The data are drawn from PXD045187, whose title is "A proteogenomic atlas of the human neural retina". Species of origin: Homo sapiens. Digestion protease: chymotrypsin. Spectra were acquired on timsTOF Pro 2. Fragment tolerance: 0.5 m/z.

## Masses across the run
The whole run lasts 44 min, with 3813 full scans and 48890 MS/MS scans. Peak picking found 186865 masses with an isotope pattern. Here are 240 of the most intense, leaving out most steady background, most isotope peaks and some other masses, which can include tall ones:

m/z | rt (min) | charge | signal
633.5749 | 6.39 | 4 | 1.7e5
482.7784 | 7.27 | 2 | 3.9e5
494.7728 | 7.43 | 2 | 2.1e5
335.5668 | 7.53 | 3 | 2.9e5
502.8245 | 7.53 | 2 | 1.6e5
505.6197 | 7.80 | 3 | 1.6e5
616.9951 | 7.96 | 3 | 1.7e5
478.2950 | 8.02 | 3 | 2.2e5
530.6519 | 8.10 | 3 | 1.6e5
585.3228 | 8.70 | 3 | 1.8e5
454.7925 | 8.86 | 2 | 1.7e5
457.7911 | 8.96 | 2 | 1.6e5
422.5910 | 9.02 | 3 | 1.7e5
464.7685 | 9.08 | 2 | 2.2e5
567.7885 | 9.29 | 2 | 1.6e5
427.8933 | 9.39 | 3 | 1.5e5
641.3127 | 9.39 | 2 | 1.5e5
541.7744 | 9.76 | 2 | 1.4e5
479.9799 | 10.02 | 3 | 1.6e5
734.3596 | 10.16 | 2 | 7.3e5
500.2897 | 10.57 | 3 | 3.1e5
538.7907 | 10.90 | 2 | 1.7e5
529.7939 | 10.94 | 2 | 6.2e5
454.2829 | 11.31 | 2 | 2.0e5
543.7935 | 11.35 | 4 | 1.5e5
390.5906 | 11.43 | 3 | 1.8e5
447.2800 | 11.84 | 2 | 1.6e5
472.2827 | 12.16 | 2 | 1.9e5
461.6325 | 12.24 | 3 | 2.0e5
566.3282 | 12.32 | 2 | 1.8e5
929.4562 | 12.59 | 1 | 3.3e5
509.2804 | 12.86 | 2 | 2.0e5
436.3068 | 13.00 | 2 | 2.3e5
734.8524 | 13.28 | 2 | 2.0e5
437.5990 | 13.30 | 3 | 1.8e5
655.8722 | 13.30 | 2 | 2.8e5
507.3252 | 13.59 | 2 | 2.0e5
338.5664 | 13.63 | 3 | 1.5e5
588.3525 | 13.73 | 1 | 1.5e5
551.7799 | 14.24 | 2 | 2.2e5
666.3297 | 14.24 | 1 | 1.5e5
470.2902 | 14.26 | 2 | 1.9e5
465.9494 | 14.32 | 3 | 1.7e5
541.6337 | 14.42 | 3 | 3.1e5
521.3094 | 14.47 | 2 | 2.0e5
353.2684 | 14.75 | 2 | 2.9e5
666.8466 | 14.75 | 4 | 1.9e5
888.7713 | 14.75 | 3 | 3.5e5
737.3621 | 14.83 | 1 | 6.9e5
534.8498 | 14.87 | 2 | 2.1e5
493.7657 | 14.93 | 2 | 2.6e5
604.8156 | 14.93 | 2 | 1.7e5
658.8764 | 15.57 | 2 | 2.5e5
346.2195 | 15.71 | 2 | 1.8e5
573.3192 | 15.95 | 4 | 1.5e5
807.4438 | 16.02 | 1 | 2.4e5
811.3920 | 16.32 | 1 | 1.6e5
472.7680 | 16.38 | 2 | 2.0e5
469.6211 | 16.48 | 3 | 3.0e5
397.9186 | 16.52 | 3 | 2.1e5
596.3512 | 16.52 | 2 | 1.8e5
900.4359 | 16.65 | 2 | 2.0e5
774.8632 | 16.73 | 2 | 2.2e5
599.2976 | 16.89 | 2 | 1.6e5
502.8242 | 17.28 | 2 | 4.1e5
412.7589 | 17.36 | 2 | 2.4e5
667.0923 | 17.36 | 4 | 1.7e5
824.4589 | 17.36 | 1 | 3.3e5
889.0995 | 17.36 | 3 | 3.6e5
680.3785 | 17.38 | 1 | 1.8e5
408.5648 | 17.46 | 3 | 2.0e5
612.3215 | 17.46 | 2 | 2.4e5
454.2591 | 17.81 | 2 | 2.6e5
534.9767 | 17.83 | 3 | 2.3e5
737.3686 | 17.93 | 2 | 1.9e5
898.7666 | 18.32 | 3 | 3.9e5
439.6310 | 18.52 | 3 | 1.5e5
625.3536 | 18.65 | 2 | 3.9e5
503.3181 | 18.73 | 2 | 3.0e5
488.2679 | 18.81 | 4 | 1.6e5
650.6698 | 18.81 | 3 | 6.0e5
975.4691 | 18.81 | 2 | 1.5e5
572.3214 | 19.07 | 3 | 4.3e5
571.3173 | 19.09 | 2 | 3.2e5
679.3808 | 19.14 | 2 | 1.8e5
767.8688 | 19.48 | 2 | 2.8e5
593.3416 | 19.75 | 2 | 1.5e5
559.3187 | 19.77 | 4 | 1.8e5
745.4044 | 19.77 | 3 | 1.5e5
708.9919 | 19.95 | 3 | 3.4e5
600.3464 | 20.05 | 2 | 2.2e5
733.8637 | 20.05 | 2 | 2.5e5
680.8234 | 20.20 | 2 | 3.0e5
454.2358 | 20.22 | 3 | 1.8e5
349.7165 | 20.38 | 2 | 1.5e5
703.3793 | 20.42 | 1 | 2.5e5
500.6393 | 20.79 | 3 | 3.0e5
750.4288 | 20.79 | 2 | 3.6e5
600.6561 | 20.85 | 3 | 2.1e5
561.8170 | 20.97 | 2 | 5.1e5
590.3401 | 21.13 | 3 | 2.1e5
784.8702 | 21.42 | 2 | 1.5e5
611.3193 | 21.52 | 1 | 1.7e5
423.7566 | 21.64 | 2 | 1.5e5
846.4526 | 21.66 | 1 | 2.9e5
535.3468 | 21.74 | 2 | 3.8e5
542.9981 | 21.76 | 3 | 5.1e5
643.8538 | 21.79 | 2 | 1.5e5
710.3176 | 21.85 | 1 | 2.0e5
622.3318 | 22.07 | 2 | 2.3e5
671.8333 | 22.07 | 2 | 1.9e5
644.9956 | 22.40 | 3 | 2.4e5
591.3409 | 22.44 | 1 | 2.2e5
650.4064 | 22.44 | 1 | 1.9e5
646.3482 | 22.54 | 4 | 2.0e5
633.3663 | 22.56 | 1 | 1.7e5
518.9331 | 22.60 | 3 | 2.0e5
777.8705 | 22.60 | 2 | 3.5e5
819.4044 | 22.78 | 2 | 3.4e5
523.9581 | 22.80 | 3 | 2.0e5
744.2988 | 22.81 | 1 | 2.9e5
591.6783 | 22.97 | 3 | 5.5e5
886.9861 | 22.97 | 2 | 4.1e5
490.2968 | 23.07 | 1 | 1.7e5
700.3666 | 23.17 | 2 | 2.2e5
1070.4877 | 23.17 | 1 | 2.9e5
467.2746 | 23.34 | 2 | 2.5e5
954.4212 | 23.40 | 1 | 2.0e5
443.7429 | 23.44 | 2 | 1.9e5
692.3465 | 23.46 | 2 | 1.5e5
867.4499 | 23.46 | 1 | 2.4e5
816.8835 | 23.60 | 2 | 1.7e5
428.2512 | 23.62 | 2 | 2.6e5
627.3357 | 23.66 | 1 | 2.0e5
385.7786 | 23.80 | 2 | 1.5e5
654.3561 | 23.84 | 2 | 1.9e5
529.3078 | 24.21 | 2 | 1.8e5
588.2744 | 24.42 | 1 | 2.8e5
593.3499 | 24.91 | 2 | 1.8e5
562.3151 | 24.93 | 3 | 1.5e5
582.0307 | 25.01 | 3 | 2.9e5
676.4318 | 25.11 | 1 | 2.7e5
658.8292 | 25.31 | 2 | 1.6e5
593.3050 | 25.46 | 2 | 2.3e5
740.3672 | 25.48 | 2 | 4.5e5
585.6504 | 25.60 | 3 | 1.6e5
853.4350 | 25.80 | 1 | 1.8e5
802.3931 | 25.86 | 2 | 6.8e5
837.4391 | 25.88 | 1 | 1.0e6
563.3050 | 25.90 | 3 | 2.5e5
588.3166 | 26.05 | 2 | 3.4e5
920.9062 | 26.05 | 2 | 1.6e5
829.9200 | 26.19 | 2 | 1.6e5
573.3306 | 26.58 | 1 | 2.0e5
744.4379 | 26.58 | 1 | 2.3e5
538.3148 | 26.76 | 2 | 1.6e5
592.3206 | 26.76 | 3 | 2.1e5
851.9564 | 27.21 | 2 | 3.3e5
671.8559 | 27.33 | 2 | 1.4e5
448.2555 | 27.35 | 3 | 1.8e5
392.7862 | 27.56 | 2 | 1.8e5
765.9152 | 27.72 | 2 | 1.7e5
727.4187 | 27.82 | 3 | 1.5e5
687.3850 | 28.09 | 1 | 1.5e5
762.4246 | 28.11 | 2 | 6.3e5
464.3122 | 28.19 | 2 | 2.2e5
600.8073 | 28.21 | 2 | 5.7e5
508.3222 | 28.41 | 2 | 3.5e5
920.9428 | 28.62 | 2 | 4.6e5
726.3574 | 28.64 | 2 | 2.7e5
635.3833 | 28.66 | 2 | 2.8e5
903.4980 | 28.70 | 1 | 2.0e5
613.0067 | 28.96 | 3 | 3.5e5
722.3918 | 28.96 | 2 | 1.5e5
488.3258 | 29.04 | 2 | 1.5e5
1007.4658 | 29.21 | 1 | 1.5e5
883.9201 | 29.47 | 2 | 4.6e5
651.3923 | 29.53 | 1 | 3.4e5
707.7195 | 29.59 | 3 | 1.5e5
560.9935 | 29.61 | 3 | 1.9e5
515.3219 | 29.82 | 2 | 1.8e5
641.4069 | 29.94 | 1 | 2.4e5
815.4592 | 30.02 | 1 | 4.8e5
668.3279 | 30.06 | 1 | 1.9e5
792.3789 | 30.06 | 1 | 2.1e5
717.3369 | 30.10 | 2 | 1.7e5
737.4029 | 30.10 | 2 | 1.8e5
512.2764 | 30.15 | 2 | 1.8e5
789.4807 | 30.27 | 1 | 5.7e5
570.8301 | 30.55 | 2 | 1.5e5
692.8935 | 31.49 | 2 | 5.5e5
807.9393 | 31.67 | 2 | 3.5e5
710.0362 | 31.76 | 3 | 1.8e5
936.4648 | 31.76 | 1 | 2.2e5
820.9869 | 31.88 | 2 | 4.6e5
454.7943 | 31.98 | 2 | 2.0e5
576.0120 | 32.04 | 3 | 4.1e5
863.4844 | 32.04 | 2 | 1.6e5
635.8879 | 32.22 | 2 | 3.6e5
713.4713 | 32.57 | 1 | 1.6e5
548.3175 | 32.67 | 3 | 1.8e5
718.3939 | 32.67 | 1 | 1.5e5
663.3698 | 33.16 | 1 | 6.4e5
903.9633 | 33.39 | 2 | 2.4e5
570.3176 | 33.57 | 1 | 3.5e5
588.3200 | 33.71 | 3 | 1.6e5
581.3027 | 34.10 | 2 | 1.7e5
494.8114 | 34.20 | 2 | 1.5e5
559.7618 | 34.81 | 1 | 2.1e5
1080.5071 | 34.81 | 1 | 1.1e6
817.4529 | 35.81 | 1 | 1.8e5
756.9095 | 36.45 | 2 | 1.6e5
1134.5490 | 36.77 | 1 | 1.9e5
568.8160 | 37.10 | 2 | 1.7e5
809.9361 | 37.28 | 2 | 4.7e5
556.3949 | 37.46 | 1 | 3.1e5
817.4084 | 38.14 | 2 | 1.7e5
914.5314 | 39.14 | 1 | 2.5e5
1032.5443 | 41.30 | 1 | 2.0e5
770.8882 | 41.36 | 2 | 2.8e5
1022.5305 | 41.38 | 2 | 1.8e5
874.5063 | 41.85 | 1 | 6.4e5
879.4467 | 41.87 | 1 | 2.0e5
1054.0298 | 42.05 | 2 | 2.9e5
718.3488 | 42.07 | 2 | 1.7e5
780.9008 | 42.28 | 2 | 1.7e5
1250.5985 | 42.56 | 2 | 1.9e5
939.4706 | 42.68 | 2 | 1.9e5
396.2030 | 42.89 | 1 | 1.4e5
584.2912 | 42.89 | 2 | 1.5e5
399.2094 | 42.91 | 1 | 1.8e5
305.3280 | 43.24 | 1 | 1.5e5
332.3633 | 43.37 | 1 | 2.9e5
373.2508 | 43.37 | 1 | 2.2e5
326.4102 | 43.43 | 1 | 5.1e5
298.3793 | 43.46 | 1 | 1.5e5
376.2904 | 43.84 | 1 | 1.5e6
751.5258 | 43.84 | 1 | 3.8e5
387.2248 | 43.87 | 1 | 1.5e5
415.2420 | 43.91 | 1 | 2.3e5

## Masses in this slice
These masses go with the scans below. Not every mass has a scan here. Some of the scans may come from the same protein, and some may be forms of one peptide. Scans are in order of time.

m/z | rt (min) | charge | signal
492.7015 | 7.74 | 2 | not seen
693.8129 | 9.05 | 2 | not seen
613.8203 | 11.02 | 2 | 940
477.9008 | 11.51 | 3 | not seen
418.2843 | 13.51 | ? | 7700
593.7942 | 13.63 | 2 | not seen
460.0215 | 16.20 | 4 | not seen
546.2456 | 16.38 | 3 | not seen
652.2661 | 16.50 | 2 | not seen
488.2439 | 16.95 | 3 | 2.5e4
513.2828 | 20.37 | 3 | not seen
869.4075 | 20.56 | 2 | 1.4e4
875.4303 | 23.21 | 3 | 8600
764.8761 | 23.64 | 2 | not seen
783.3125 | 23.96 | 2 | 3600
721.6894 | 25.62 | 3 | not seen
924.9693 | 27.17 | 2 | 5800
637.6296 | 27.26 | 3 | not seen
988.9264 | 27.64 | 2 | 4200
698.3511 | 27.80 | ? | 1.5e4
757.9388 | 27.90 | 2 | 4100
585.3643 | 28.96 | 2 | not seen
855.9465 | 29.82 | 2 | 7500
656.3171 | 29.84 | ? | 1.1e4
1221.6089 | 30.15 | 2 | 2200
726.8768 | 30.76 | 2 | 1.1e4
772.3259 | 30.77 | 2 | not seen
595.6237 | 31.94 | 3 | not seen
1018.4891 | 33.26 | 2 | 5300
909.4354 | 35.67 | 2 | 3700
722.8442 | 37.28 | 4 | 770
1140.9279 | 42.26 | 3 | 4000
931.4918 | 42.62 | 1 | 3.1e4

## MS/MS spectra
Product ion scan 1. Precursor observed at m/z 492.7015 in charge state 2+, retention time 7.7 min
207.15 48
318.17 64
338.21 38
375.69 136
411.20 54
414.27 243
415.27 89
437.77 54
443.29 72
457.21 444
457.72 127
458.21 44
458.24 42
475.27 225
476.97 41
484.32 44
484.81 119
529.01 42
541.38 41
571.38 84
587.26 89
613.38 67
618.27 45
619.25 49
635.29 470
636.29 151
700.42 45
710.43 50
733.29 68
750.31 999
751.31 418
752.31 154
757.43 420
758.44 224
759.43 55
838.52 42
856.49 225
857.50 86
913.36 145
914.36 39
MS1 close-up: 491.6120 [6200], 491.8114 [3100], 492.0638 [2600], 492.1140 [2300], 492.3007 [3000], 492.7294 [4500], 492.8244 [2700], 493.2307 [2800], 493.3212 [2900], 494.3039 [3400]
What each peak is:
* 338.21 = y(2)
* 475.27 = y(3)
* 635.29 = y(4)
* 318.17 = y(4)^2
* 750.31 = y(5)
* 375.69 = y(5)^2
* 913.36 = y(6)
* 618.27 = y(4)-NH3
* 733.29 = y(5)-NH3
* 207.15 = a(2)
* 619.25 = a(5)
* 457.21 = y(6)^2 or y(3)-H2O
* 636.29 = y(4) isotope
* 751.31 = y(5) isotope
* 914.36 = y(6) isotope
Best hit: AYDC[Carbamidomethyl]HRY
How sure: 0.99
Alternatives: none close
From: Serine/arginine-rich splicing factor 7 (SRSF7, Q16629)

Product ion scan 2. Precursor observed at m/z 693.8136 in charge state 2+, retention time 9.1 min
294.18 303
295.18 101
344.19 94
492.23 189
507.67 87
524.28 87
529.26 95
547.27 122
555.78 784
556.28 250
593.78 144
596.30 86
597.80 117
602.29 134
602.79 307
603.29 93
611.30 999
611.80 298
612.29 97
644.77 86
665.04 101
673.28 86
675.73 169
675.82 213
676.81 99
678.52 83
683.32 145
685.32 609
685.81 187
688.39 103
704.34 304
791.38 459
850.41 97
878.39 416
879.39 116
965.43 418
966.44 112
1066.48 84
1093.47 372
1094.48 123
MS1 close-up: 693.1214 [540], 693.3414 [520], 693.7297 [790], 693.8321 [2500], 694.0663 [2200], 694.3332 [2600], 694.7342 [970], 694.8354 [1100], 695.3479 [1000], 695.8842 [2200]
What each peak is:
* 294.18 = y(2)
* 596.30 = y(5)
* 683.32 = y(6)
* 704.34 = b(7)
* 791.38 = b(8)
* 878.39 = b(9)
* 965.43 = b(10)
* 1093.47 = b(11)
* 547.27 = b(11)^2
* 611.30 = b(12)^2
* 492.23 = y(4)-NH3
* 850.41 = a(9)
* 879.39 = b(9) isotope
* 966.44 = b(10) isotope
* 1094.48 = b(11) isotope
Best hit: STGRSSQSSSQQF
How sure: 0.99
Alternatives: none close
From: Probable ATP-dependent RNA helicase DDX17 (DDX17, Q92841)

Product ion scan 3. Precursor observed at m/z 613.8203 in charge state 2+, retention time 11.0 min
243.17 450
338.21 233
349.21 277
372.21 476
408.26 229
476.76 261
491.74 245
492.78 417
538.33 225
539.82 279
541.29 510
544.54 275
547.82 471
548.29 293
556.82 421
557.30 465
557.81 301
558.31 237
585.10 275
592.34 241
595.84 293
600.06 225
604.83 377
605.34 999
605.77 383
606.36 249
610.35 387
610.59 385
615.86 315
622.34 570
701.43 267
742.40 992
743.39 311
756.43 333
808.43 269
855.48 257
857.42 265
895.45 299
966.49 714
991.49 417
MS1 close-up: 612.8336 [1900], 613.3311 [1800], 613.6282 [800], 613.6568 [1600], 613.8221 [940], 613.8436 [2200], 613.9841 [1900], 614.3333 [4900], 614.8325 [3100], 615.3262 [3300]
What each peak is:
* 605.34 = y(6)
* 742.40 = y(7)
* 855.48 = y(8)
* 492.78 = y(9)^2
* 557.30 = y(10)^2
* 243.17 = b(2)
* 372.21 = b(3)
* 622.34 = b(5)
* 808.43 = b(7)
* 895.45 = b(8)
* 966.49 = b(9)
* 547.82 = b(10)^2
* 604.83 = p-H2O^2
* 605.77 = p-NH3^2
* 743.39 = y(7) isotope
Best hit: IEEIHSVSAKN
How sure: 0.99
Alternatives: none close
From: Sickle tail protein homolog (KIAA1217, Q5T5P2)

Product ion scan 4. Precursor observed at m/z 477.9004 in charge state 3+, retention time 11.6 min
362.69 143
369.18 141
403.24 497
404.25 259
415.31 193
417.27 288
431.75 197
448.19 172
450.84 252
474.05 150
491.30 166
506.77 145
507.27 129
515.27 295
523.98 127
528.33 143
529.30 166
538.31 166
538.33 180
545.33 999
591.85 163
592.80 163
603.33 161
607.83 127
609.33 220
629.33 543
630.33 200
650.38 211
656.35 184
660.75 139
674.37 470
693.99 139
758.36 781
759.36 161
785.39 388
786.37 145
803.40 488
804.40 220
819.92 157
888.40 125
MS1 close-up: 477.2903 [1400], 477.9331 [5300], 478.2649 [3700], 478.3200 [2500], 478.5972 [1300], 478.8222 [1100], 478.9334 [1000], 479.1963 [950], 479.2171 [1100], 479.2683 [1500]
What each peak is: -
Best hit: no peptide assigned

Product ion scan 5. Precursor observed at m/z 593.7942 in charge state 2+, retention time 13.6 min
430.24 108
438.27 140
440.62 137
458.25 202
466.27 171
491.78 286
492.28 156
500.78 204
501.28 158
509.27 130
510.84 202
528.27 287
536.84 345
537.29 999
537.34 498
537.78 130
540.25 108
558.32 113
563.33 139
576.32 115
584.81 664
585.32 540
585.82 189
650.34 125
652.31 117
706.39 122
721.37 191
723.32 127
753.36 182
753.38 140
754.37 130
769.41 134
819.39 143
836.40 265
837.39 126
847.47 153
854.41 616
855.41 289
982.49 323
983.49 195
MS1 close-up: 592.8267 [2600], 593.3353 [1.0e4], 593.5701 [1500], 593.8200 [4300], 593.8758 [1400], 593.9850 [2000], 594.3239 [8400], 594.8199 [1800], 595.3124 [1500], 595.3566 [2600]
What each peak is:
* 650.34 = y(5)
* 721.37 = y(6)
* 458.25 = y(8)^2
* 466.27 = b(5)
* 537.29 = b(6)
* 652.31 = b(7)
* 753.36 = b(8)
* 854.41 = b(9)
* 982.49 = b(10)
* 836.40 = b(9)-H2O
* 438.27 = a(5)
* 584.81 = p-H2O^2
* 837.39 = b(9)-H2O isotope
* 855.41 = b(9) isotope
* 983.49 = b(10) isotope
Best hit: IGTGHADTTKW
How sure: 0.99
Alternatives: none close
From: Splicing factor 3B subunit 5 (SF3B5, Q9BWJ5)

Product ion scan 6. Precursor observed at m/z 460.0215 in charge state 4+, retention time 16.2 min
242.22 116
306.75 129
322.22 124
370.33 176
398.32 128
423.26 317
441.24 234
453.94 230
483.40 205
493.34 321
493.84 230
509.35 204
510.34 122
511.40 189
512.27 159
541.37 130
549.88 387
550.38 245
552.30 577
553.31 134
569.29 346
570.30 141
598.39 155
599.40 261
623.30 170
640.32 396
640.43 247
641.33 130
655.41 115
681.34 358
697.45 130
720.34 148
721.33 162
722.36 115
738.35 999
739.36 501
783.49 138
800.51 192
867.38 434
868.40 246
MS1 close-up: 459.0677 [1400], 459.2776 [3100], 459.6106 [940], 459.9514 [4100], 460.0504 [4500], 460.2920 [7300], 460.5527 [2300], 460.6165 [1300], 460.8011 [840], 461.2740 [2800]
What each peak is:
* 800.51 = y(8)
* 493.34 = y(10)^2
* 549.88 = y(11)^2
* 599.40 = y(12)^2
* 441.24 = b(4)
* 569.29 = b(6)
* 640.32 = b(7)
* 370.33 = b(8)^2
* 697.45 = b(15)^2
* 783.49 = y(8)-NH3
* 423.26 = b(4)-H2O
* 552.30 = b(6)-NH3
* 623.30 = b(7)-NH3
* 721.33 = b(8)-H2O
* 553.31 = b(6)-NH3 isotope
* 570.30 = b(6) isotope
Best hit: [Gln->pyro-Glu]-QSKNAGAVIGKGGKNIKAL
How sure: 0.90
Alternatives: none close
From: Heterogeneous nuclear ribonucleoprotein K (HNRNPK, P61978)

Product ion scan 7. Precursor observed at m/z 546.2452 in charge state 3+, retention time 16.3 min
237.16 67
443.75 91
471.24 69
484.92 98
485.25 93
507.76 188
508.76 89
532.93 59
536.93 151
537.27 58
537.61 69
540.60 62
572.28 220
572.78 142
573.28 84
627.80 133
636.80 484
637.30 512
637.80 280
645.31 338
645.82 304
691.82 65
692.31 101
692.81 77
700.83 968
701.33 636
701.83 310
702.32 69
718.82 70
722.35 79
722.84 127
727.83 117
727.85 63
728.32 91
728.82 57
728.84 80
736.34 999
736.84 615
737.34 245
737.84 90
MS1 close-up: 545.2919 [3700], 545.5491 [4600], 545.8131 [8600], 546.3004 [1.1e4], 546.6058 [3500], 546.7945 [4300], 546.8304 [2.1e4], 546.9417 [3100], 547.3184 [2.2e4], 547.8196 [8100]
What each peak is:
* 237.16 = y(2)
* 507.76 = b(9)^2
* 572.28 = b(10)^2
* 636.80 = b(11)^2
* 700.83 = b(12)^2
* 736.34 = b(13)^2
* 627.80 = b(11)-H2O^2
* 691.82 = b(12)-H2O^2
Best hit: GKRPAEDMEEEQAF
How sure: 0.90
Alternatives: none close
From: Heterogeneous nuclear ribonucleoprotein K (HNRNPK, P61978)

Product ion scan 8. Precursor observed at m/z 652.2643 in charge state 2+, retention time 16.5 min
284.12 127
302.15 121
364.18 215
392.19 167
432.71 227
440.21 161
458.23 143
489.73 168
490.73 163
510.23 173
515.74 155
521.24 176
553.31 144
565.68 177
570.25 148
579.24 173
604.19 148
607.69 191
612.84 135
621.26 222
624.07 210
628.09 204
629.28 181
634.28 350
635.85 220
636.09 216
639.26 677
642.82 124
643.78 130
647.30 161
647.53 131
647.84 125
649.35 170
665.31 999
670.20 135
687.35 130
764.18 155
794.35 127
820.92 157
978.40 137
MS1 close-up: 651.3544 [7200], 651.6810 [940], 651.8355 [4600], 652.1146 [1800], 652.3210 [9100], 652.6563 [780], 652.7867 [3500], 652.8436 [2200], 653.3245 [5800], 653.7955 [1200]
What each peak is:
* 440.21 = y(5)
* 665.31 = y(7)
* 794.35 = y(8)
* 510.23 = b(4)
* 639.26 = b(5)
* 978.40 = b(9)
* 647.30 = y(7)-H2O
* 621.26 = b(5)-H2O
Best hit: QM[Oxidation]AYEPQGGSGY
How sure: 0.90
Alternatives: none close
From: Heterogeneous nuclear ribonucleoprotein K (HNRNPK, P61978)

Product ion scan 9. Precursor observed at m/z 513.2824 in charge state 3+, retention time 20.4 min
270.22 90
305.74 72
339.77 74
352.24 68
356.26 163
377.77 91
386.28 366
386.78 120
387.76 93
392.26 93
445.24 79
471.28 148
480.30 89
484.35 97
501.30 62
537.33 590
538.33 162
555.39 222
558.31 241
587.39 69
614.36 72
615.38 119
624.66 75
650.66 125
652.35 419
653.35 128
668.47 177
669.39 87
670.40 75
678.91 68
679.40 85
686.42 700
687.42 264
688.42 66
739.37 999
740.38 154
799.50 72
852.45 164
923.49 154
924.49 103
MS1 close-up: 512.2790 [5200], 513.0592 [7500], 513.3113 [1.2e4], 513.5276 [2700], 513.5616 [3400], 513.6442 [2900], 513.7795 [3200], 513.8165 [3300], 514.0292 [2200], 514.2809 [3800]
What each peak is:
* 480.30 = y(4)
* 537.33 = y(5)
* 652.35 = y(6)
* 739.37 = y(7)
* 852.45 = y(8)
* 923.49 = y(9)
* 484.35 = b(4)
* 615.38 = b(5)
* 686.42 = b(6)
* 799.50 = b(7)
* 501.30 = b(9)^2
* 558.31 = b(11)^2
* 678.91 = b(13)^2
* 668.47 = b(6)-H2O
* 587.39 = a(5)
* 538.33 = y(5) isotope
* 653.35 = y(6) isotope
* 687.42 = b(6) isotope
* 740.38 = y(7) isotope
* 924.49 = y(9) isotope
Best hit: KKNIMALSDGGKLY
How sure: 0.99
Alternatives: none close
From: Calbindin (CALB1, P05937)

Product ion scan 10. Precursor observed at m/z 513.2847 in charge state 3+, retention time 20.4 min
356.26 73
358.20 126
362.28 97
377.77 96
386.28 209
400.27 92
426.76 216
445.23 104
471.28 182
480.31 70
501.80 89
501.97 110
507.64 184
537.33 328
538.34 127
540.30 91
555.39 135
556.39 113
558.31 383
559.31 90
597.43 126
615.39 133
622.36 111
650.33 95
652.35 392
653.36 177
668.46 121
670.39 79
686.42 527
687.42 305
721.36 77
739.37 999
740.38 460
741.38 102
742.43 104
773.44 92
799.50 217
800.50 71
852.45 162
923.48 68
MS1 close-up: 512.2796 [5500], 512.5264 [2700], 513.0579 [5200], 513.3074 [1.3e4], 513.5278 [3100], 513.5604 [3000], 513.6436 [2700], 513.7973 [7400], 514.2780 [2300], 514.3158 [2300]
Same precursor as scan 9 and at about the same time. The peaks in common include that scan's b(7), b(11)^2, y(4), y(5), y(6), y(7), y(8) and y(9).
What each peak is:
* 480.31 = y(4)
* 537.33 = y(5)
* 652.35 = y(6)
* 739.37 = y(7)
* 852.45 = y(8)
* 426.76 = y(8)^2
* 923.48 = y(9)
* 615.39 = b(5)
* 686.42 = b(6)
* 799.50 = b(7)
* 400.27 = b(7)^2
* 558.31 = b(11)^2
* 622.36 = b(12)^2
* 721.36 = y(7)-H2O
* 597.43 = b(5)-H2O
* 668.46 = b(6)-H2O
* 507.64 = p-H2O^3
* 538.34 = y(5) isotope
* 653.36 = y(6) isotope
* 687.42 = b(6) isotope
* 740.38 = y(7) isotope
* 800.50 = b(7) isotope
Best hit: KKNIMALSDGGKLY
How sure: 0.99
Alternatives: none close
From: Calbindin (CALB1, P05937)

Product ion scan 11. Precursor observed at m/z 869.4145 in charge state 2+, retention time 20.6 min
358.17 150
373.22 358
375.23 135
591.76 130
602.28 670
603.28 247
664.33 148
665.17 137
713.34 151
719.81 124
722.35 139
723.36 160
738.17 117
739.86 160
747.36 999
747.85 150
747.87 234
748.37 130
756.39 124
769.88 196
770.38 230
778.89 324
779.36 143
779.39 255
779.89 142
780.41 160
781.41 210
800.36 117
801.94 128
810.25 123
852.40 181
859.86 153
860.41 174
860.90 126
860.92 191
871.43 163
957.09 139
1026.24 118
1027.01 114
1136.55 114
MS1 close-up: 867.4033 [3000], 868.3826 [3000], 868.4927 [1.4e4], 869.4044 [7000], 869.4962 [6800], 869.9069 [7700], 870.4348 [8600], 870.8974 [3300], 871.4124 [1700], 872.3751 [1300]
What each peak is:
* 723.36 = y(7)
* 1136.55 = y(12)
* 747.36 = y(16)^2
* 373.22 = b(3)
* 602.28 = b(6)
* 800.36 = b(8)
* 778.89 = b(17)^2
* 860.41 = p-H2O^2
* 603.28 = b(6) isotope
Best hit: MIQGGDPTGTGRGGASIY
How sure: 0.90
Alternatives: none close
From: Peptidyl-prolyl cis-trans isomerase-like 1 (PPIL1, Q9Y3C6)

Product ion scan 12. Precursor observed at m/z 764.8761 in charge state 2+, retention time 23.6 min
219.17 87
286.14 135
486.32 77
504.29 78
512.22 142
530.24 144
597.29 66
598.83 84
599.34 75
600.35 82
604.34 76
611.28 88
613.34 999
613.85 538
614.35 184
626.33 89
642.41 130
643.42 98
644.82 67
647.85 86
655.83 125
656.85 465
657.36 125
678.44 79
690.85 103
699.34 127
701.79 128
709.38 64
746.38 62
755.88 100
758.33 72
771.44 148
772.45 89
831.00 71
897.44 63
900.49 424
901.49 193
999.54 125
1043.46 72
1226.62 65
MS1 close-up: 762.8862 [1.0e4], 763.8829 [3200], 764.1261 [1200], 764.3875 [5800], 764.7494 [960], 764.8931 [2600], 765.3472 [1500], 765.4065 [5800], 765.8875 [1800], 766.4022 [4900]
What each peak is:
* 219.17 = y(2)
* 486.32 = y(5)
* 642.41 = y(6)
* 771.44 = y(7)
* 900.49 = y(8)
* 999.54 = y(9)
* 613.34 = y(11)^2
* 656.85 = y(12)^2
* 530.24 = b(5)
* 758.33 = b(7)
* 1043.46 = b(9)
* 655.83 = b(12)^2
* 699.34 = b(13)^2
* 604.34 = y(11)-H2O^2
* 286.14 = b(3)-H2O
* 512.22 = b(5)-H2O
* 611.28 = b(6)-H2O
* 597.29 = b(11)-H2O^2
* 755.88 = p-H2O^2
* 772.45 = y(7) isotope
* 901.49 = y(8) isotope
Best hit: ESSPEVEERPAVSL
How sure: 0.99
Alternatives: none close
From: Serine/arginine repetitive matrix protein 2 (SRRM2, Q9UQ35)

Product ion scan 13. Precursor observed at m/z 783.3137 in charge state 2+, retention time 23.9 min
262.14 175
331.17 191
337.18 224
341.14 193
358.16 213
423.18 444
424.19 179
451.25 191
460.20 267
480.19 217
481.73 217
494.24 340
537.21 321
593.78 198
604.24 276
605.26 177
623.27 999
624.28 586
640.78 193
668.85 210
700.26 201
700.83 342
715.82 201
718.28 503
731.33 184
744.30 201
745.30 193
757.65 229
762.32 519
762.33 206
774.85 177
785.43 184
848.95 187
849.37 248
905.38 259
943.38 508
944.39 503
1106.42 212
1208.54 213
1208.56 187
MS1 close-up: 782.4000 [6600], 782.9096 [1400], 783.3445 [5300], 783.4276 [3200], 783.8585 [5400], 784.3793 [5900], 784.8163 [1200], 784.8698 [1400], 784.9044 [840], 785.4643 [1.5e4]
What each peak is:
* 460.20 = y(3)
* 604.24 = y(5)
* 718.28 = y(7)
* 943.38 = y(9)
* 331.17 = b(3)
* 494.24 = b(4)
* 623.27 = b(5)
* 905.38 = b(8)
* 1106.42 = b(11)
* 700.26 = y(7)-H2O
Best hit: QMAYEPQGGSGYDY
How sure: 0.99
Alternatives: none close
From: Heterogeneous nuclear ribonucleoprotein K (HNRNPK, P61978)

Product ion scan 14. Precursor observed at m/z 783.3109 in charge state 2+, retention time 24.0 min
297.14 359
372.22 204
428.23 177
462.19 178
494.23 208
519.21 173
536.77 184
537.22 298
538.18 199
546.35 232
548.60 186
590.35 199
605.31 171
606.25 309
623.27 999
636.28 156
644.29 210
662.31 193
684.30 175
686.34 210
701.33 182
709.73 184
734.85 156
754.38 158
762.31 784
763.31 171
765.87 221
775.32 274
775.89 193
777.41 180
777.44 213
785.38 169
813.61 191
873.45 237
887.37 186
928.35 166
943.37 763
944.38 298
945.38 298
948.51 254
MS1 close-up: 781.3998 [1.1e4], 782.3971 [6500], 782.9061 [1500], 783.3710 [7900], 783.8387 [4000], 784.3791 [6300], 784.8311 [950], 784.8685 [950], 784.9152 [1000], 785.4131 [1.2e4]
The same precursor as scan 13 and at about the same time. The peaks in common include that scan's b(4), b(5) and y(9).
What each peak is:
* 297.14 = y(2)
* 943.37 = y(9)
* 494.23 = b(4)
* 623.27 = b(5)
* 605.31 = b(5)-H2O
* 606.25 = b(5)-NH3
* 887.37 = b(8)-H2O
* 945.38 = b(9)-NH3
Best hit: QMAYEPQGGSGYDY
How sure: 0.60
Alternatives: something else (0.40)
From: Heterogeneous nuclear ribonucleoprotein K (HNRNPK, P61978), if the peptide is right

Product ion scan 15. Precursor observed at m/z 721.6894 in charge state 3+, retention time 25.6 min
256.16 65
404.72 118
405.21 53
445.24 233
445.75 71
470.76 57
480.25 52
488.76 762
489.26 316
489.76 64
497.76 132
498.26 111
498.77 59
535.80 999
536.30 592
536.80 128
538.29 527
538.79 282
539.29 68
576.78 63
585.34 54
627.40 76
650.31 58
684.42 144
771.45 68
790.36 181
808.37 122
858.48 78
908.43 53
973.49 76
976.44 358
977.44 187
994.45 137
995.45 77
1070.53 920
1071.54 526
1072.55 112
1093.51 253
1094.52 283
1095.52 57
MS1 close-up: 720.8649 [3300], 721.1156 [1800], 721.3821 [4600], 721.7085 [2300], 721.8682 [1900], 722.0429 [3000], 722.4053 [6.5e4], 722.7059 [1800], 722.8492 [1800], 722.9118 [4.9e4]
What each peak is:
* 627.40 = y(5)
* 684.42 = y(6)
* 771.45 = y(7)
* 858.48 = y(8)
* 973.49 = y(9)
* 1070.53 = y(10)
* 535.80 = y(10)^2
* 585.34 = y(11)^2
* 536.30 = b(4)
* 650.31 = b(5)
* 808.37 = b(7)
* 404.72 = b(7)^2
* 994.45 = b(9)
* 497.76 = b(9)^2
* 1093.51 = b(10)
* 790.36 = b(7)-H2O
* 445.24 = b(8)-H2O^2
* 976.44 = b(9)-H2O
* 538.29 = b(10)-H2O^2
* 995.45 = b(9) isotope
* 1071.54 = y(10) isotope
Best hit: RTDYNASVSVPDSSGPERIL
How sure: 0.99
Alternatives: none close
From: Heterogeneous nuclear ribonucleoprotein K (HNRNPK, P61978)

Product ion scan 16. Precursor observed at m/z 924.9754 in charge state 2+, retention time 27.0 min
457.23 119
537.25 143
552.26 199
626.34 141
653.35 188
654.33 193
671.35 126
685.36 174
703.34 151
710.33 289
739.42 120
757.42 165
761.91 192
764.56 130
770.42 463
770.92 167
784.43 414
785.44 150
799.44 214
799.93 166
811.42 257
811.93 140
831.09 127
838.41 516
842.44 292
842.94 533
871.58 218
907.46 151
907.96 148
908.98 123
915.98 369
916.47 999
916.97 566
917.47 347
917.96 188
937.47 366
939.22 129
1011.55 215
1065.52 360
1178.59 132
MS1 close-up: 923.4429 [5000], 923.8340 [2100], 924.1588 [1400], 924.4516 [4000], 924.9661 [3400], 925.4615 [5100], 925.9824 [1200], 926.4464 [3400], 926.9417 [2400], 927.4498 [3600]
What each peak is:
* 552.26 = y(6)
* 710.33 = y(8)
* 838.41 = y(9)
* 937.47 = y(10)
* 1065.52 = y(11)
* 1178.59 = y(12)
* 811.42 = y(16)^2
* 457.23 = b(4)
* 671.35 = b(6)
* 784.43 = b(7)
* 1011.55 = b(9)
* 770.42 = b(15)^2
* 842.44 = b(17)^2
* 654.33 = b(6)-NH3
* 653.35 = b(6)-H2O or y(7)
* 916.47 = p-H2O^2
* 785.44 = b(7) isotope
Best hit: VQNDTLLQVKGTGANGSF
How sure: 0.99
Alternatives: none close
From: Histone H1.10 (H1-10, Q92522)

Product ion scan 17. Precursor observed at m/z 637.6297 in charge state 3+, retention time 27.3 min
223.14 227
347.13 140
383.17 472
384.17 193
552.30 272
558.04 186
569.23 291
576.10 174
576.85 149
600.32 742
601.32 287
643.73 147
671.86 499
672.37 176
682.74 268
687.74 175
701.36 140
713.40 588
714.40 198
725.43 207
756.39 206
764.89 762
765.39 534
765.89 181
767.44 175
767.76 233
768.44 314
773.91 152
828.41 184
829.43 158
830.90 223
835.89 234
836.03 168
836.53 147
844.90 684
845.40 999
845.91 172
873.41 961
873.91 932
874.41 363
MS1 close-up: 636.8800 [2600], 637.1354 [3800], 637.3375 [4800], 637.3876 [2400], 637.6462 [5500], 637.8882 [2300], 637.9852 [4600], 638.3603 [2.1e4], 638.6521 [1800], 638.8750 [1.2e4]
What each peak is:
* 223.14 = y(2)
* 383.17 = y(3)
* 569.23 = y(5)
* 600.32 = b(5)
* 713.40 = b(6)
* 828.41 = b(7)
* 671.86 = b(12)^2
* 764.89 = b(14)^2
* 844.90 = b(15)^2
* 873.41 = b(16)^2
* 835.89 = b(15)-H2O^2
* 601.32 = b(5) isotope
* 714.40 = b(6) isotope
Best hit: KDDQLLDDGKTLGEC[Carbamidomethyl]GF
How sure: 0.99
Alternatives: none close
From: Elongin-B (ELOB, Q15370)

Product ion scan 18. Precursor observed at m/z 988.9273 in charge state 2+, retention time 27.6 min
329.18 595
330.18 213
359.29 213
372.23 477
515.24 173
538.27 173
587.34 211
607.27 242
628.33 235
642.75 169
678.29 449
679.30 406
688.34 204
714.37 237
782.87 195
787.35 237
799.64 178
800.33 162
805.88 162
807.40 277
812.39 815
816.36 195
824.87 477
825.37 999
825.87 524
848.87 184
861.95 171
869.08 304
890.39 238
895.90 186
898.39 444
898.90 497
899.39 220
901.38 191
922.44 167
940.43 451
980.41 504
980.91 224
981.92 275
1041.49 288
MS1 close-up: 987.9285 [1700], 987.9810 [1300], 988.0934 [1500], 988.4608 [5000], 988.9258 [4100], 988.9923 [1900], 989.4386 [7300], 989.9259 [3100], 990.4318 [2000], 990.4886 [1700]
What each peak is:
* 329.18 = y(2)
* 515.24 = y(4)
* 678.29 = y(5)
* 807.40 = y(6)
* 372.23 = b(3)
* 812.39 = b(7)
* 1041.49 = b(9)
* 824.87 = b(14)^2
* 898.39 = b(15)^2
* 980.41 = p-H2O^2
Best hit: TRNPDDITQEEYGEFY
How sure: 0.98
Alternatives: none close
From: Heat shock protein HSP 90-beta (HSP90AB1, P08238)

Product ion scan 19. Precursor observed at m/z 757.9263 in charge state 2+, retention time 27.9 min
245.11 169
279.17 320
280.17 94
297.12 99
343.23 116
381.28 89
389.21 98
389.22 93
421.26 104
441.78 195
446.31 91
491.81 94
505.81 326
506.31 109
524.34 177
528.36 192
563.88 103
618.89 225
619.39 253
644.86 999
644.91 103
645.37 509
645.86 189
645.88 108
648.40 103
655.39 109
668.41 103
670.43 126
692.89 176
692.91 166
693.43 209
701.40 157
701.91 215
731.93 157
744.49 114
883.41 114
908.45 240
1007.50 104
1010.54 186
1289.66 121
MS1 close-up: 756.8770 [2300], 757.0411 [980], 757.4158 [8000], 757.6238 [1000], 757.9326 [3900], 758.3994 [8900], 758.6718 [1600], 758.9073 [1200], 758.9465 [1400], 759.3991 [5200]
What each peak is:
* 279.17 = y(2)
* 908.45 = y(7)
* 1007.50 = y(8)
* 644.86 = y(11)^2
* 701.40 = y(12)^2
* 744.49 = b(7)
* 618.89 = b(11)^2
* 389.21 = y(3)-H2O
Best hit: LLPAIVHINHQPY
How sure: 0.99
Alternatives: none close
From: Probable ATP-dependent RNA helicase DDX17 (DDX17, Q92841)

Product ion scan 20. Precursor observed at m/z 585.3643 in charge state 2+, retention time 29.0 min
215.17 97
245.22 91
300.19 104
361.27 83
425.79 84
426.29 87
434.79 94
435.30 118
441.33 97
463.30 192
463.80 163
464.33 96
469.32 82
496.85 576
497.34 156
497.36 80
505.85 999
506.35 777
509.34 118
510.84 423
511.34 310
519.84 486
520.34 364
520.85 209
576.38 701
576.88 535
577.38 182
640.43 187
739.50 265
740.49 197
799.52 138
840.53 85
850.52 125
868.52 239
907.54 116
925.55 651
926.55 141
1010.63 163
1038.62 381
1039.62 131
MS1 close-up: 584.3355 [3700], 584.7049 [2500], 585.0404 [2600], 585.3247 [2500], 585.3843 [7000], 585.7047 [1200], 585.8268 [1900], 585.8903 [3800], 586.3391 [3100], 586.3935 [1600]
What each peak is:
* 245.22 = y(2)
* 799.52 = y(7)
* 640.43 = b(5)
* 739.50 = b(6)
* 868.52 = b(7)
* 434.79 = b(7)^2
* 925.55 = b(8)
* 463.30 = b(8)^2
* 1038.62 = b(9)
* 519.84 = b(9)^2
* 509.34 = b(4)-H2O
* 850.52 = b(7)-H2O
* 907.54 = b(8)-H2O
* 215.17 = a(2)
* 840.53 = a(7)
* 1010.63 = a(9)
* 576.38 = p-H2O^2
* 926.55 = b(8) isotope
* 1039.62 = b(9) isotope
Best hit: ELKRIVEGIL
How sure: 0.99
Alternatives: none close
From: Elongin-B (ELOB, Q15370)

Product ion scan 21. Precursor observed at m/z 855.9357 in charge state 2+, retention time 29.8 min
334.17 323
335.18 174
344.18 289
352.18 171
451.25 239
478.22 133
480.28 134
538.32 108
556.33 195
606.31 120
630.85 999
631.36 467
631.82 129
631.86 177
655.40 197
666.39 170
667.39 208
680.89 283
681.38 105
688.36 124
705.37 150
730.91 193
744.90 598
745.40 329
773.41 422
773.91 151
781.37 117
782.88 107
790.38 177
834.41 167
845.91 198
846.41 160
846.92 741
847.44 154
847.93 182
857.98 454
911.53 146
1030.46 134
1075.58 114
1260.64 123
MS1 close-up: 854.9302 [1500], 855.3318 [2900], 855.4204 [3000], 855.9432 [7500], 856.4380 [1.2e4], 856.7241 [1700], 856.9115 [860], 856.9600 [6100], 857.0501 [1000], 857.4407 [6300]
What each peak is:
* 352.18 = y(3)
* 556.33 = b(5)
* 655.40 = b(6)
* 911.53 = b(8)
* 1260.64 = b(11)
* 630.85 = b(11)^2
* 744.90 = b(13)^2
* 773.41 = b(14)^2
* 334.17 = y(3)-H2O
* 538.32 = b(5)-H2O
* 451.25 = y(4) or b(4)-H2O
* 846.92 = p-H2O^2
Best hit: LLQNSVKQYADVEGF
How sure: 0.99
Alternatives: none close
From: Isoform 2 of Heterogeneous nuclear ribonucleoprotein K (HNRNPK, P61978-2) (or a close relative)

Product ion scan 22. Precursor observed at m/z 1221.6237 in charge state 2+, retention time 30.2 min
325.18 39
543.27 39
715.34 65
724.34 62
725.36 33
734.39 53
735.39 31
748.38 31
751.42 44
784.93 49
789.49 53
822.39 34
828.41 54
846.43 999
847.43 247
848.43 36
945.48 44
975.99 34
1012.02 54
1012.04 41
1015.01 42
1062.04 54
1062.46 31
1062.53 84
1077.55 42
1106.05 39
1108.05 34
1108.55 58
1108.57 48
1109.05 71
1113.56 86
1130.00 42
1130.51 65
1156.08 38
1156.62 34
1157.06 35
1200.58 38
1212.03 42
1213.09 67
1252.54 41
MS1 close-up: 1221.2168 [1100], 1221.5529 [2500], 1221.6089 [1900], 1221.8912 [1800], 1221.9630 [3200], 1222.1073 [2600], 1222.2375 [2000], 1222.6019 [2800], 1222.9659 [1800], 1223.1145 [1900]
What each peak is:
* 846.43 = y(8)
* 945.48 = y(9)
* 1113.56 = y(11)
* 1200.58 = y(12)
* 1108.05 = y(22)^2
* 325.18 = b(3)
* 751.42 = b(7)
* 1062.53 = b(21)^2
* 828.41 = y(8)-H2O
* 734.39 = b(7)-NH3
* 735.39 = b(7)-NH3 isotope
* 847.43 = y(8) isotope
Best hit: LNPAQNLPHVASSPAVPQEATSTL
How sure: 0.90
Alternatives: none close
From: Sickle tail protein homolog (KIAA1217, Q5T5P2)

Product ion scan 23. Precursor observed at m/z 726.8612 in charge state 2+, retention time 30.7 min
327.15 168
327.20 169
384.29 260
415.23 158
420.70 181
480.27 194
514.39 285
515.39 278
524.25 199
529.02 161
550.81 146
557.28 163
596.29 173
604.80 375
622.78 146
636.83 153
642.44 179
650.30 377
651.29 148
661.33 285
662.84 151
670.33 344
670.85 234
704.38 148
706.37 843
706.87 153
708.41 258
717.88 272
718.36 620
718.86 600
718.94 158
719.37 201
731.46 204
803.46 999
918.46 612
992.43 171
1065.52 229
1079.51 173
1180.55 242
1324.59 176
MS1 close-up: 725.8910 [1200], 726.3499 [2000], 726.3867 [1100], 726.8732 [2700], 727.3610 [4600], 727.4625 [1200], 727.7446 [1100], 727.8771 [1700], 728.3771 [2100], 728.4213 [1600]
What each peak is:
* 514.39 = y(4)
* 803.46 = y(6)
* 918.46 = y(7)
* 1065.52 = y(8)
* 1180.55 = y(9)
* 1324.59 = y(11)
* 662.84 = y(11)^2
* 650.30 = b(6)
* 604.80 = b(10)^2
* 661.33 = b(11)^2
* 384.29 = y(3)-NH3
* 524.25 = y(8)-H2O^2
* 717.88 = p-H2O^2
* 651.29 = b(6) isotope
Best hit: KGSDFDC[Carbamidomethyl]ELRLL
How sure: 0.99
Alternatives: none close
From: Heterogeneous nuclear ribonucleoprotein K (HNRNPK, P61978)

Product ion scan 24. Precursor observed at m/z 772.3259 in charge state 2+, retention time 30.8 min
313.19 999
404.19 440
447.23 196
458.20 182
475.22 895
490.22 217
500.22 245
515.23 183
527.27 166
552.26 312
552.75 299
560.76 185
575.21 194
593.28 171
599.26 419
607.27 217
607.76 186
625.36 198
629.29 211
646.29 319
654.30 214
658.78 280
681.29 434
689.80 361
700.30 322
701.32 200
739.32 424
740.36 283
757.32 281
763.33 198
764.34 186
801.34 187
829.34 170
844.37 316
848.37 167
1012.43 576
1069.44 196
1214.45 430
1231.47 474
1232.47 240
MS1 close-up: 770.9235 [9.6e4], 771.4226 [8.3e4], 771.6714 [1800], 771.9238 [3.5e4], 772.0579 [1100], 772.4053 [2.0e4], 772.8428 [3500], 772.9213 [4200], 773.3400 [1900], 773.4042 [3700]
What each peak is:
* 313.19 = y(2)
* 1012.43 = y(9)
* 1069.44 = y(10)
* 404.19 = b(4)
* 475.22 = b(5)
* 629.29 = b(7)
* 1231.47 = b(13)
* 681.29 = y(6)-H2O
* 458.20 = b(5)-NH3
* 515.23 = b(6)-NH3
* 1214.45 = b(13)-NH3
* 447.23 = a(5)
* 763.33 = p-H2O^2
* 1232.47 = b(13) isotope
Best hit: SMANAGPDTNGSQFF
How sure: 0.65
Alternatives: AM[Oxidation]ANAGPDTNGSQFF (0.25)

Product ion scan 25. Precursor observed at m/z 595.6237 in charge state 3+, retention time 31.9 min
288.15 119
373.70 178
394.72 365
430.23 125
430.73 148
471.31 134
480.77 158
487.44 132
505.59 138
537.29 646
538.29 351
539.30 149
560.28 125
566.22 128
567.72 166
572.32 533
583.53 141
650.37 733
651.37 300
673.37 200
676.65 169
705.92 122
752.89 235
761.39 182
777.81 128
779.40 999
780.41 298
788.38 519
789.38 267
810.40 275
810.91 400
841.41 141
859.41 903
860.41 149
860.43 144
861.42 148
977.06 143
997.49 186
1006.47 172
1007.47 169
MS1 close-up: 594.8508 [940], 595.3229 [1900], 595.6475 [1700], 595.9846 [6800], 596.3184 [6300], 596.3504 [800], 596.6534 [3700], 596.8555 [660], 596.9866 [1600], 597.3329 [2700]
What each peak is:
* 537.29 = y(5)
* 650.37 = y(6)
* 779.40 = y(7)
* 997.49 = y(9)
* 572.32 = b(5)
* 673.37 = b(6)
* 788.38 = b(7)
* 394.72 = b(7)^2
* 859.41 = b(8)
* 430.23 = b(8)^2
* 1006.47 = b(9)
* 752.89 = b(14)^2
* 810.40 = b(15)^2
* 761.39 = y(7)-H2O
* 841.41 = b(8)-H2O
* 651.37 = y(6) isotope
* 780.41 = y(7) isotope
* 789.38 = b(7) isotope
* 860.41 = b(8) isotope
Best hit: RNLGMTDAFELGKADF
How sure: 0.99
Alternatives: none close
From: Serpin B6 (SERPINB6, P35237)

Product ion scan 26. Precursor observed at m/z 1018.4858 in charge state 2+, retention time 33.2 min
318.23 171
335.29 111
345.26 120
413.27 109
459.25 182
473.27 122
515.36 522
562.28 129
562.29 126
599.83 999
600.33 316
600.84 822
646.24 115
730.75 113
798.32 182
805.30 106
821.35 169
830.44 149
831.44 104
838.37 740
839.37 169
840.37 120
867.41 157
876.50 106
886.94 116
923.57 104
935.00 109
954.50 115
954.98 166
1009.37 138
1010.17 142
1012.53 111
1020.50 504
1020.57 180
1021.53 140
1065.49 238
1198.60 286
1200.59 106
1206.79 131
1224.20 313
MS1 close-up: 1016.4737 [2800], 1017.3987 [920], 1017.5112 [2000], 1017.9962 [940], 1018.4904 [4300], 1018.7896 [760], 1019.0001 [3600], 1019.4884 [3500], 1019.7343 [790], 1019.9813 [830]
What each peak is:
* 345.26 = y(3)
* 515.36 = y(5)
* 830.44 = y(8)
* 473.27 = y(9)^2
* 1198.60 = y(11)
* 599.83 = y(11)^2
* 318.23 = b(3)
* 838.37 = b(7)
* 1009.37 = p-H2O^2
* 839.37 = b(7) isotope
Best hit: AFVEFEDPRDAEDAVRGL
How sure: 0.90
Alternatives: none close
From: Serine/arginine-rich splicing factor 7 (SRSF7, Q16629)

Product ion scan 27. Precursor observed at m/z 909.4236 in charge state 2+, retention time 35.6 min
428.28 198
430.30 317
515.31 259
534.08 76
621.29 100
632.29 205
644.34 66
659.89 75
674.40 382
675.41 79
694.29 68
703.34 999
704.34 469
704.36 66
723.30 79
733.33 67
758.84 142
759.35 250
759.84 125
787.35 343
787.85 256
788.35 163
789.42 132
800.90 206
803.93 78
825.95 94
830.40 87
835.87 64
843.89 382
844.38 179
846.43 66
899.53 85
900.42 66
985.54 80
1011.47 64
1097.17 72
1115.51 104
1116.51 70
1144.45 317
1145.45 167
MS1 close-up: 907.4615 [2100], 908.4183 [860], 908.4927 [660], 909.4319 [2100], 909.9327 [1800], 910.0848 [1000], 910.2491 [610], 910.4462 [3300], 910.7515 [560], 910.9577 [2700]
What each peak is:
* 430.30 = y(4)
* 674.40 = y(6)
* 789.42 = y(7)
* 846.43 = y(8)
* 1115.51 = y(11)
* 632.29 = b(5)
* 703.34 = b(6)
* 515.31 = b(10)^2
* 1144.45 = b(11)
* 621.29 = b(12)^2
* 758.84 = b(14)^2
* 787.35 = b(15)^2
* 843.89 = b(16)^2
* 1011.47 = b(10)-H2O
* 704.34 = b(6) isotope
* 1145.45 = b(11) isotope
Best hit: RVSC[Carbamidomethyl]EAPGDGDPFQGLL
How sure: 0.99
Alternatives: none close
From: EKC/KEOPS complex subunit GON7 (GON7, Q9BXV9)

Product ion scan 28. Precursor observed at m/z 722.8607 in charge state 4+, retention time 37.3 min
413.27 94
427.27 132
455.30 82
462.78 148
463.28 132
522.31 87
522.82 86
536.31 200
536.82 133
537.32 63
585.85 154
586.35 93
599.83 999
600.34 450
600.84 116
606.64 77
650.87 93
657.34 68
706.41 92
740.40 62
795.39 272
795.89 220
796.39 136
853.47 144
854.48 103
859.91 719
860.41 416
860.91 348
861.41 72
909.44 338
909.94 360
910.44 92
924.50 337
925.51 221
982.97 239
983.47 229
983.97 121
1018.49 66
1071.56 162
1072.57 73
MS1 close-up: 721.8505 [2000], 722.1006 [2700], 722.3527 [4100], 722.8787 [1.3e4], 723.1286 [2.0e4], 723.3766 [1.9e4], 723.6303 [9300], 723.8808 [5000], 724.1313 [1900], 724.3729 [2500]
What each peak is:
* 599.83 = y(11)^2
* 657.34 = y(12)^2
* 795.39 = y(14)^2
* 859.91 = y(15)^2
* 909.44 = y(16)^2
* 606.64 = y(16)^3
* 982.97 = y(17)^2
* 1018.49 = y(18)^2
* 455.30 = b(4)
* 706.41 = b(7)
* 853.47 = b(8)
* 924.50 = b(9)
* 462.78 = b(9)^2
* 1071.56 = b(10)
* 536.31 = b(10)^2
* 585.85 = b(11)^2
* 925.51 = b(9) isotope
* 1072.57 = b(10) isotope
Best hit: IARNPPGFAFVEFEDPRDAEDAVRGL
How sure: 0.90
Alternatives: none close
From: Serine/arginine-rich splicing factor 7 (SRSF7, Q16629)

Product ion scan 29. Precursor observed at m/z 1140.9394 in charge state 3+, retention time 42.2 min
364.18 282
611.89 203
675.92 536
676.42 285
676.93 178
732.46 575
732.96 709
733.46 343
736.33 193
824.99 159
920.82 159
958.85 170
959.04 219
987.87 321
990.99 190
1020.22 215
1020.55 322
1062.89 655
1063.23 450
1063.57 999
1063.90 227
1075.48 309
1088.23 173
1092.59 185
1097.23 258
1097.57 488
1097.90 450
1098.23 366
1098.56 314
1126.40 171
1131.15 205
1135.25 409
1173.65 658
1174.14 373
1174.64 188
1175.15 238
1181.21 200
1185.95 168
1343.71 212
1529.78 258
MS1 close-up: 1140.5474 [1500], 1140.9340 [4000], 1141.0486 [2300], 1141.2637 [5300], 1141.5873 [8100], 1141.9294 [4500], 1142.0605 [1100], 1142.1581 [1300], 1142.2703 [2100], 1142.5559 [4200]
What each peak is:
* 364.18 = y(3)
* 736.33 = y(7)
* 1075.48 = y(10)
* 611.89 = b(11)^2
* 675.92 = b(12)^2
* 732.46 = b(13)^2
* 959.04 = b(18)^2
* 1173.65 = b(22)^2
* 1343.71 = b(25)^2
* 1529.78 = b(29)^2
* 1020.22 = b(29)^3
* 1062.89 = b(30)^3
* 1097.57 = b(31)^3
* 1092.59 = b(10)-NH3
* 1135.25 = p-H2O^3
Best hit: KKIIPTLEEGLQLPSPTATSQLPLESDAVECL
How sure: 0.60
Alternatives: something else (0.40)
From: Heterogeneous nuclear ribonucleoprotein K (HNRNPK, P61978), if the peptide is right

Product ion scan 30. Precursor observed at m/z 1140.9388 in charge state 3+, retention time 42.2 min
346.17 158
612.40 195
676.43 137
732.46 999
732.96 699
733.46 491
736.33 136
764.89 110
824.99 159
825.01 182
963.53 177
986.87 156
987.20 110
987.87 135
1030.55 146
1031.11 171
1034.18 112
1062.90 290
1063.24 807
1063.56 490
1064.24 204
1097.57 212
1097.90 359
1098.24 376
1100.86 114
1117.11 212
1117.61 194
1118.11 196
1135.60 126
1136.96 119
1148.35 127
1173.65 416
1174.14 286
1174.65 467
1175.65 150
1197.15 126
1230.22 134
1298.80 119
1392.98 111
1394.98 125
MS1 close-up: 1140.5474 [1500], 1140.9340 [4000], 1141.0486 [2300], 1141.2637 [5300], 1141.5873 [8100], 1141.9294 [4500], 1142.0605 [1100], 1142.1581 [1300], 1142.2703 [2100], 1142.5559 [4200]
What each peak is:
* 736.33 = y(7)
* 732.46 = b(13)^2
* 824.99 = b(15)^2
* 1117.11 = b(21)^2
* 1173.65 = b(22)^2
* 963.53 = b(27)^3
* 987.20 = b(28)^3
* 1063.24 = b(30)^3
* 1097.57 = b(31)^3
* 346.17 = y(3)-H2O
Best hit: KKIIPTLEEGLQLPSPTATSQLPLESDAVECL
How sure: 0.60
Alternatives: something else (0.40)
From: Heterogeneous nuclear ribonucleoprotein K (HNRNPK, P61978), if the peptide is right

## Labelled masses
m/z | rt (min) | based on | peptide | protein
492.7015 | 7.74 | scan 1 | AYDC[Carbamidomethyl]HRY | SRSF7
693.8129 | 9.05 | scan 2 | STGRSSQSSSQQF | DDX17
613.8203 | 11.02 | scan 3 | IEEIHSVSAKN | KIAA1217
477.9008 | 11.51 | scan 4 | unlabelled | -
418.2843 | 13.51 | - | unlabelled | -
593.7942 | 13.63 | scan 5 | IGTGHADTTKW | SF3B5
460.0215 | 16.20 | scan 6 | [Gln->pyro-Glu]-QSKNAGAVIGKGGKNIKAL | HNRNPK
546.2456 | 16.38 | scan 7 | GKRPAEDMEEEQAF | HNRNPK
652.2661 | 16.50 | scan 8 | QM[Oxidation]AYEPQGGSGY | HNRNPK
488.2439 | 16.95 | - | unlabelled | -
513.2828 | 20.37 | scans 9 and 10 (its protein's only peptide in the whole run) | KKNIMALSDGGKLY | CALB1 (rests on one peptide)
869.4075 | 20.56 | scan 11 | MIQGGDPTGTGRGGASIY | PPIL1
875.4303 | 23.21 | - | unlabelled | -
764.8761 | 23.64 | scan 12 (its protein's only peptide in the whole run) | ESSPEVEERPAVSL | SRRM2 (rests on one peptide)
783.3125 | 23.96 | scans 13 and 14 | QMAYEPQGGSGYDY | HNRNPK
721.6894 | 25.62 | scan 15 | RTDYNASVSVPDSSGPERIL | HNRNPK
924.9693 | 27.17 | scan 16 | VQNDTLLQVKGTGANGSF | H1-10
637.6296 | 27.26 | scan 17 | KDDQLLDDGKTLGEC[Carbamidomethyl]GF | ELOB
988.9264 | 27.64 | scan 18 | TRNPDDITQEEYGEFY | HSP90AB1
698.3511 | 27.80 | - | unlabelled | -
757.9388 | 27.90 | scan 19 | LLPAIVHINHQPY | DDX17
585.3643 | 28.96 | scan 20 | ELKRIVEGIL | ELOB
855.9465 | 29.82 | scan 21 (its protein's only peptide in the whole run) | LLQNSVKQYADVEGF | HNRNPK (or a close relative) (rests on one peptide)
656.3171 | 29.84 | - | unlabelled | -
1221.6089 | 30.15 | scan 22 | LNPAQNLPHVASSPAVPQEATSTL | KIAA1217
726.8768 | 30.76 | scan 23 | KGSDFDC[Carbamidomethyl]ELRLL | HNRNPK
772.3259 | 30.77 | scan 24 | SMANAGPDTNGSQFF (uncertain) | -
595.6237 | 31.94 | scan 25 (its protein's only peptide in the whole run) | RNLGMTDAFELGKADF | SERPINB6 (rests on one peptide)
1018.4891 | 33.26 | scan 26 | AFVEFEDPRDAEDAVRGL | SRSF7
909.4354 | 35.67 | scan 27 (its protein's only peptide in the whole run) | RVSC[Carbamidomethyl]EAPGDGDPFQGLL | GON7 (rests on one peptide)
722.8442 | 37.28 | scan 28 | IARNPPGFAFVEFEDPRDAEDAVRGL | SRSF7
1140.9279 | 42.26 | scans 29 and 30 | KKIIPTLEEGLQLPSPTATSQLPLESDAVECL (uncertain) | HNRNPK, if the peptide is right
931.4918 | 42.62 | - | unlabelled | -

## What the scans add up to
- Scans 1, 26 and 28: 3 peptides of Serine/arginine-rich splicing factor 7 (SRSF7, Q16629). These scans cover residues 42-67 and 116-122 of its 238 residues.
- Scans 2 and 19: 2 peptides of Probable ATP-dependent RNA helicase DDX17 (DDX17, Q92841). These scans cover residues 226-238 and 667-679 of its 729 residues.
- Scans 3 and 22: 2 peptides of Sickle tail protein homolog (KIAA1217, Q5T5P2). These scans cover residues 904-927 and 950-960 of its 1943 residues.
- Scans 6, 7, 8, 13, 15 and 23: 6 peptides of Heterogeneous nuclear ribonucleoprotein K (HNRNPK, P61978). These scans cover residues 20-33, 50-88, 139-150 and 358-371 of its 463 residues. Scans 14, 29 and 30 may belong here too.
- Scans 17 and 20: 2 peptides of Elongin-B (ELOB, Q15370). These scans cover residues 26-35 and 46-62 of its 118 residues.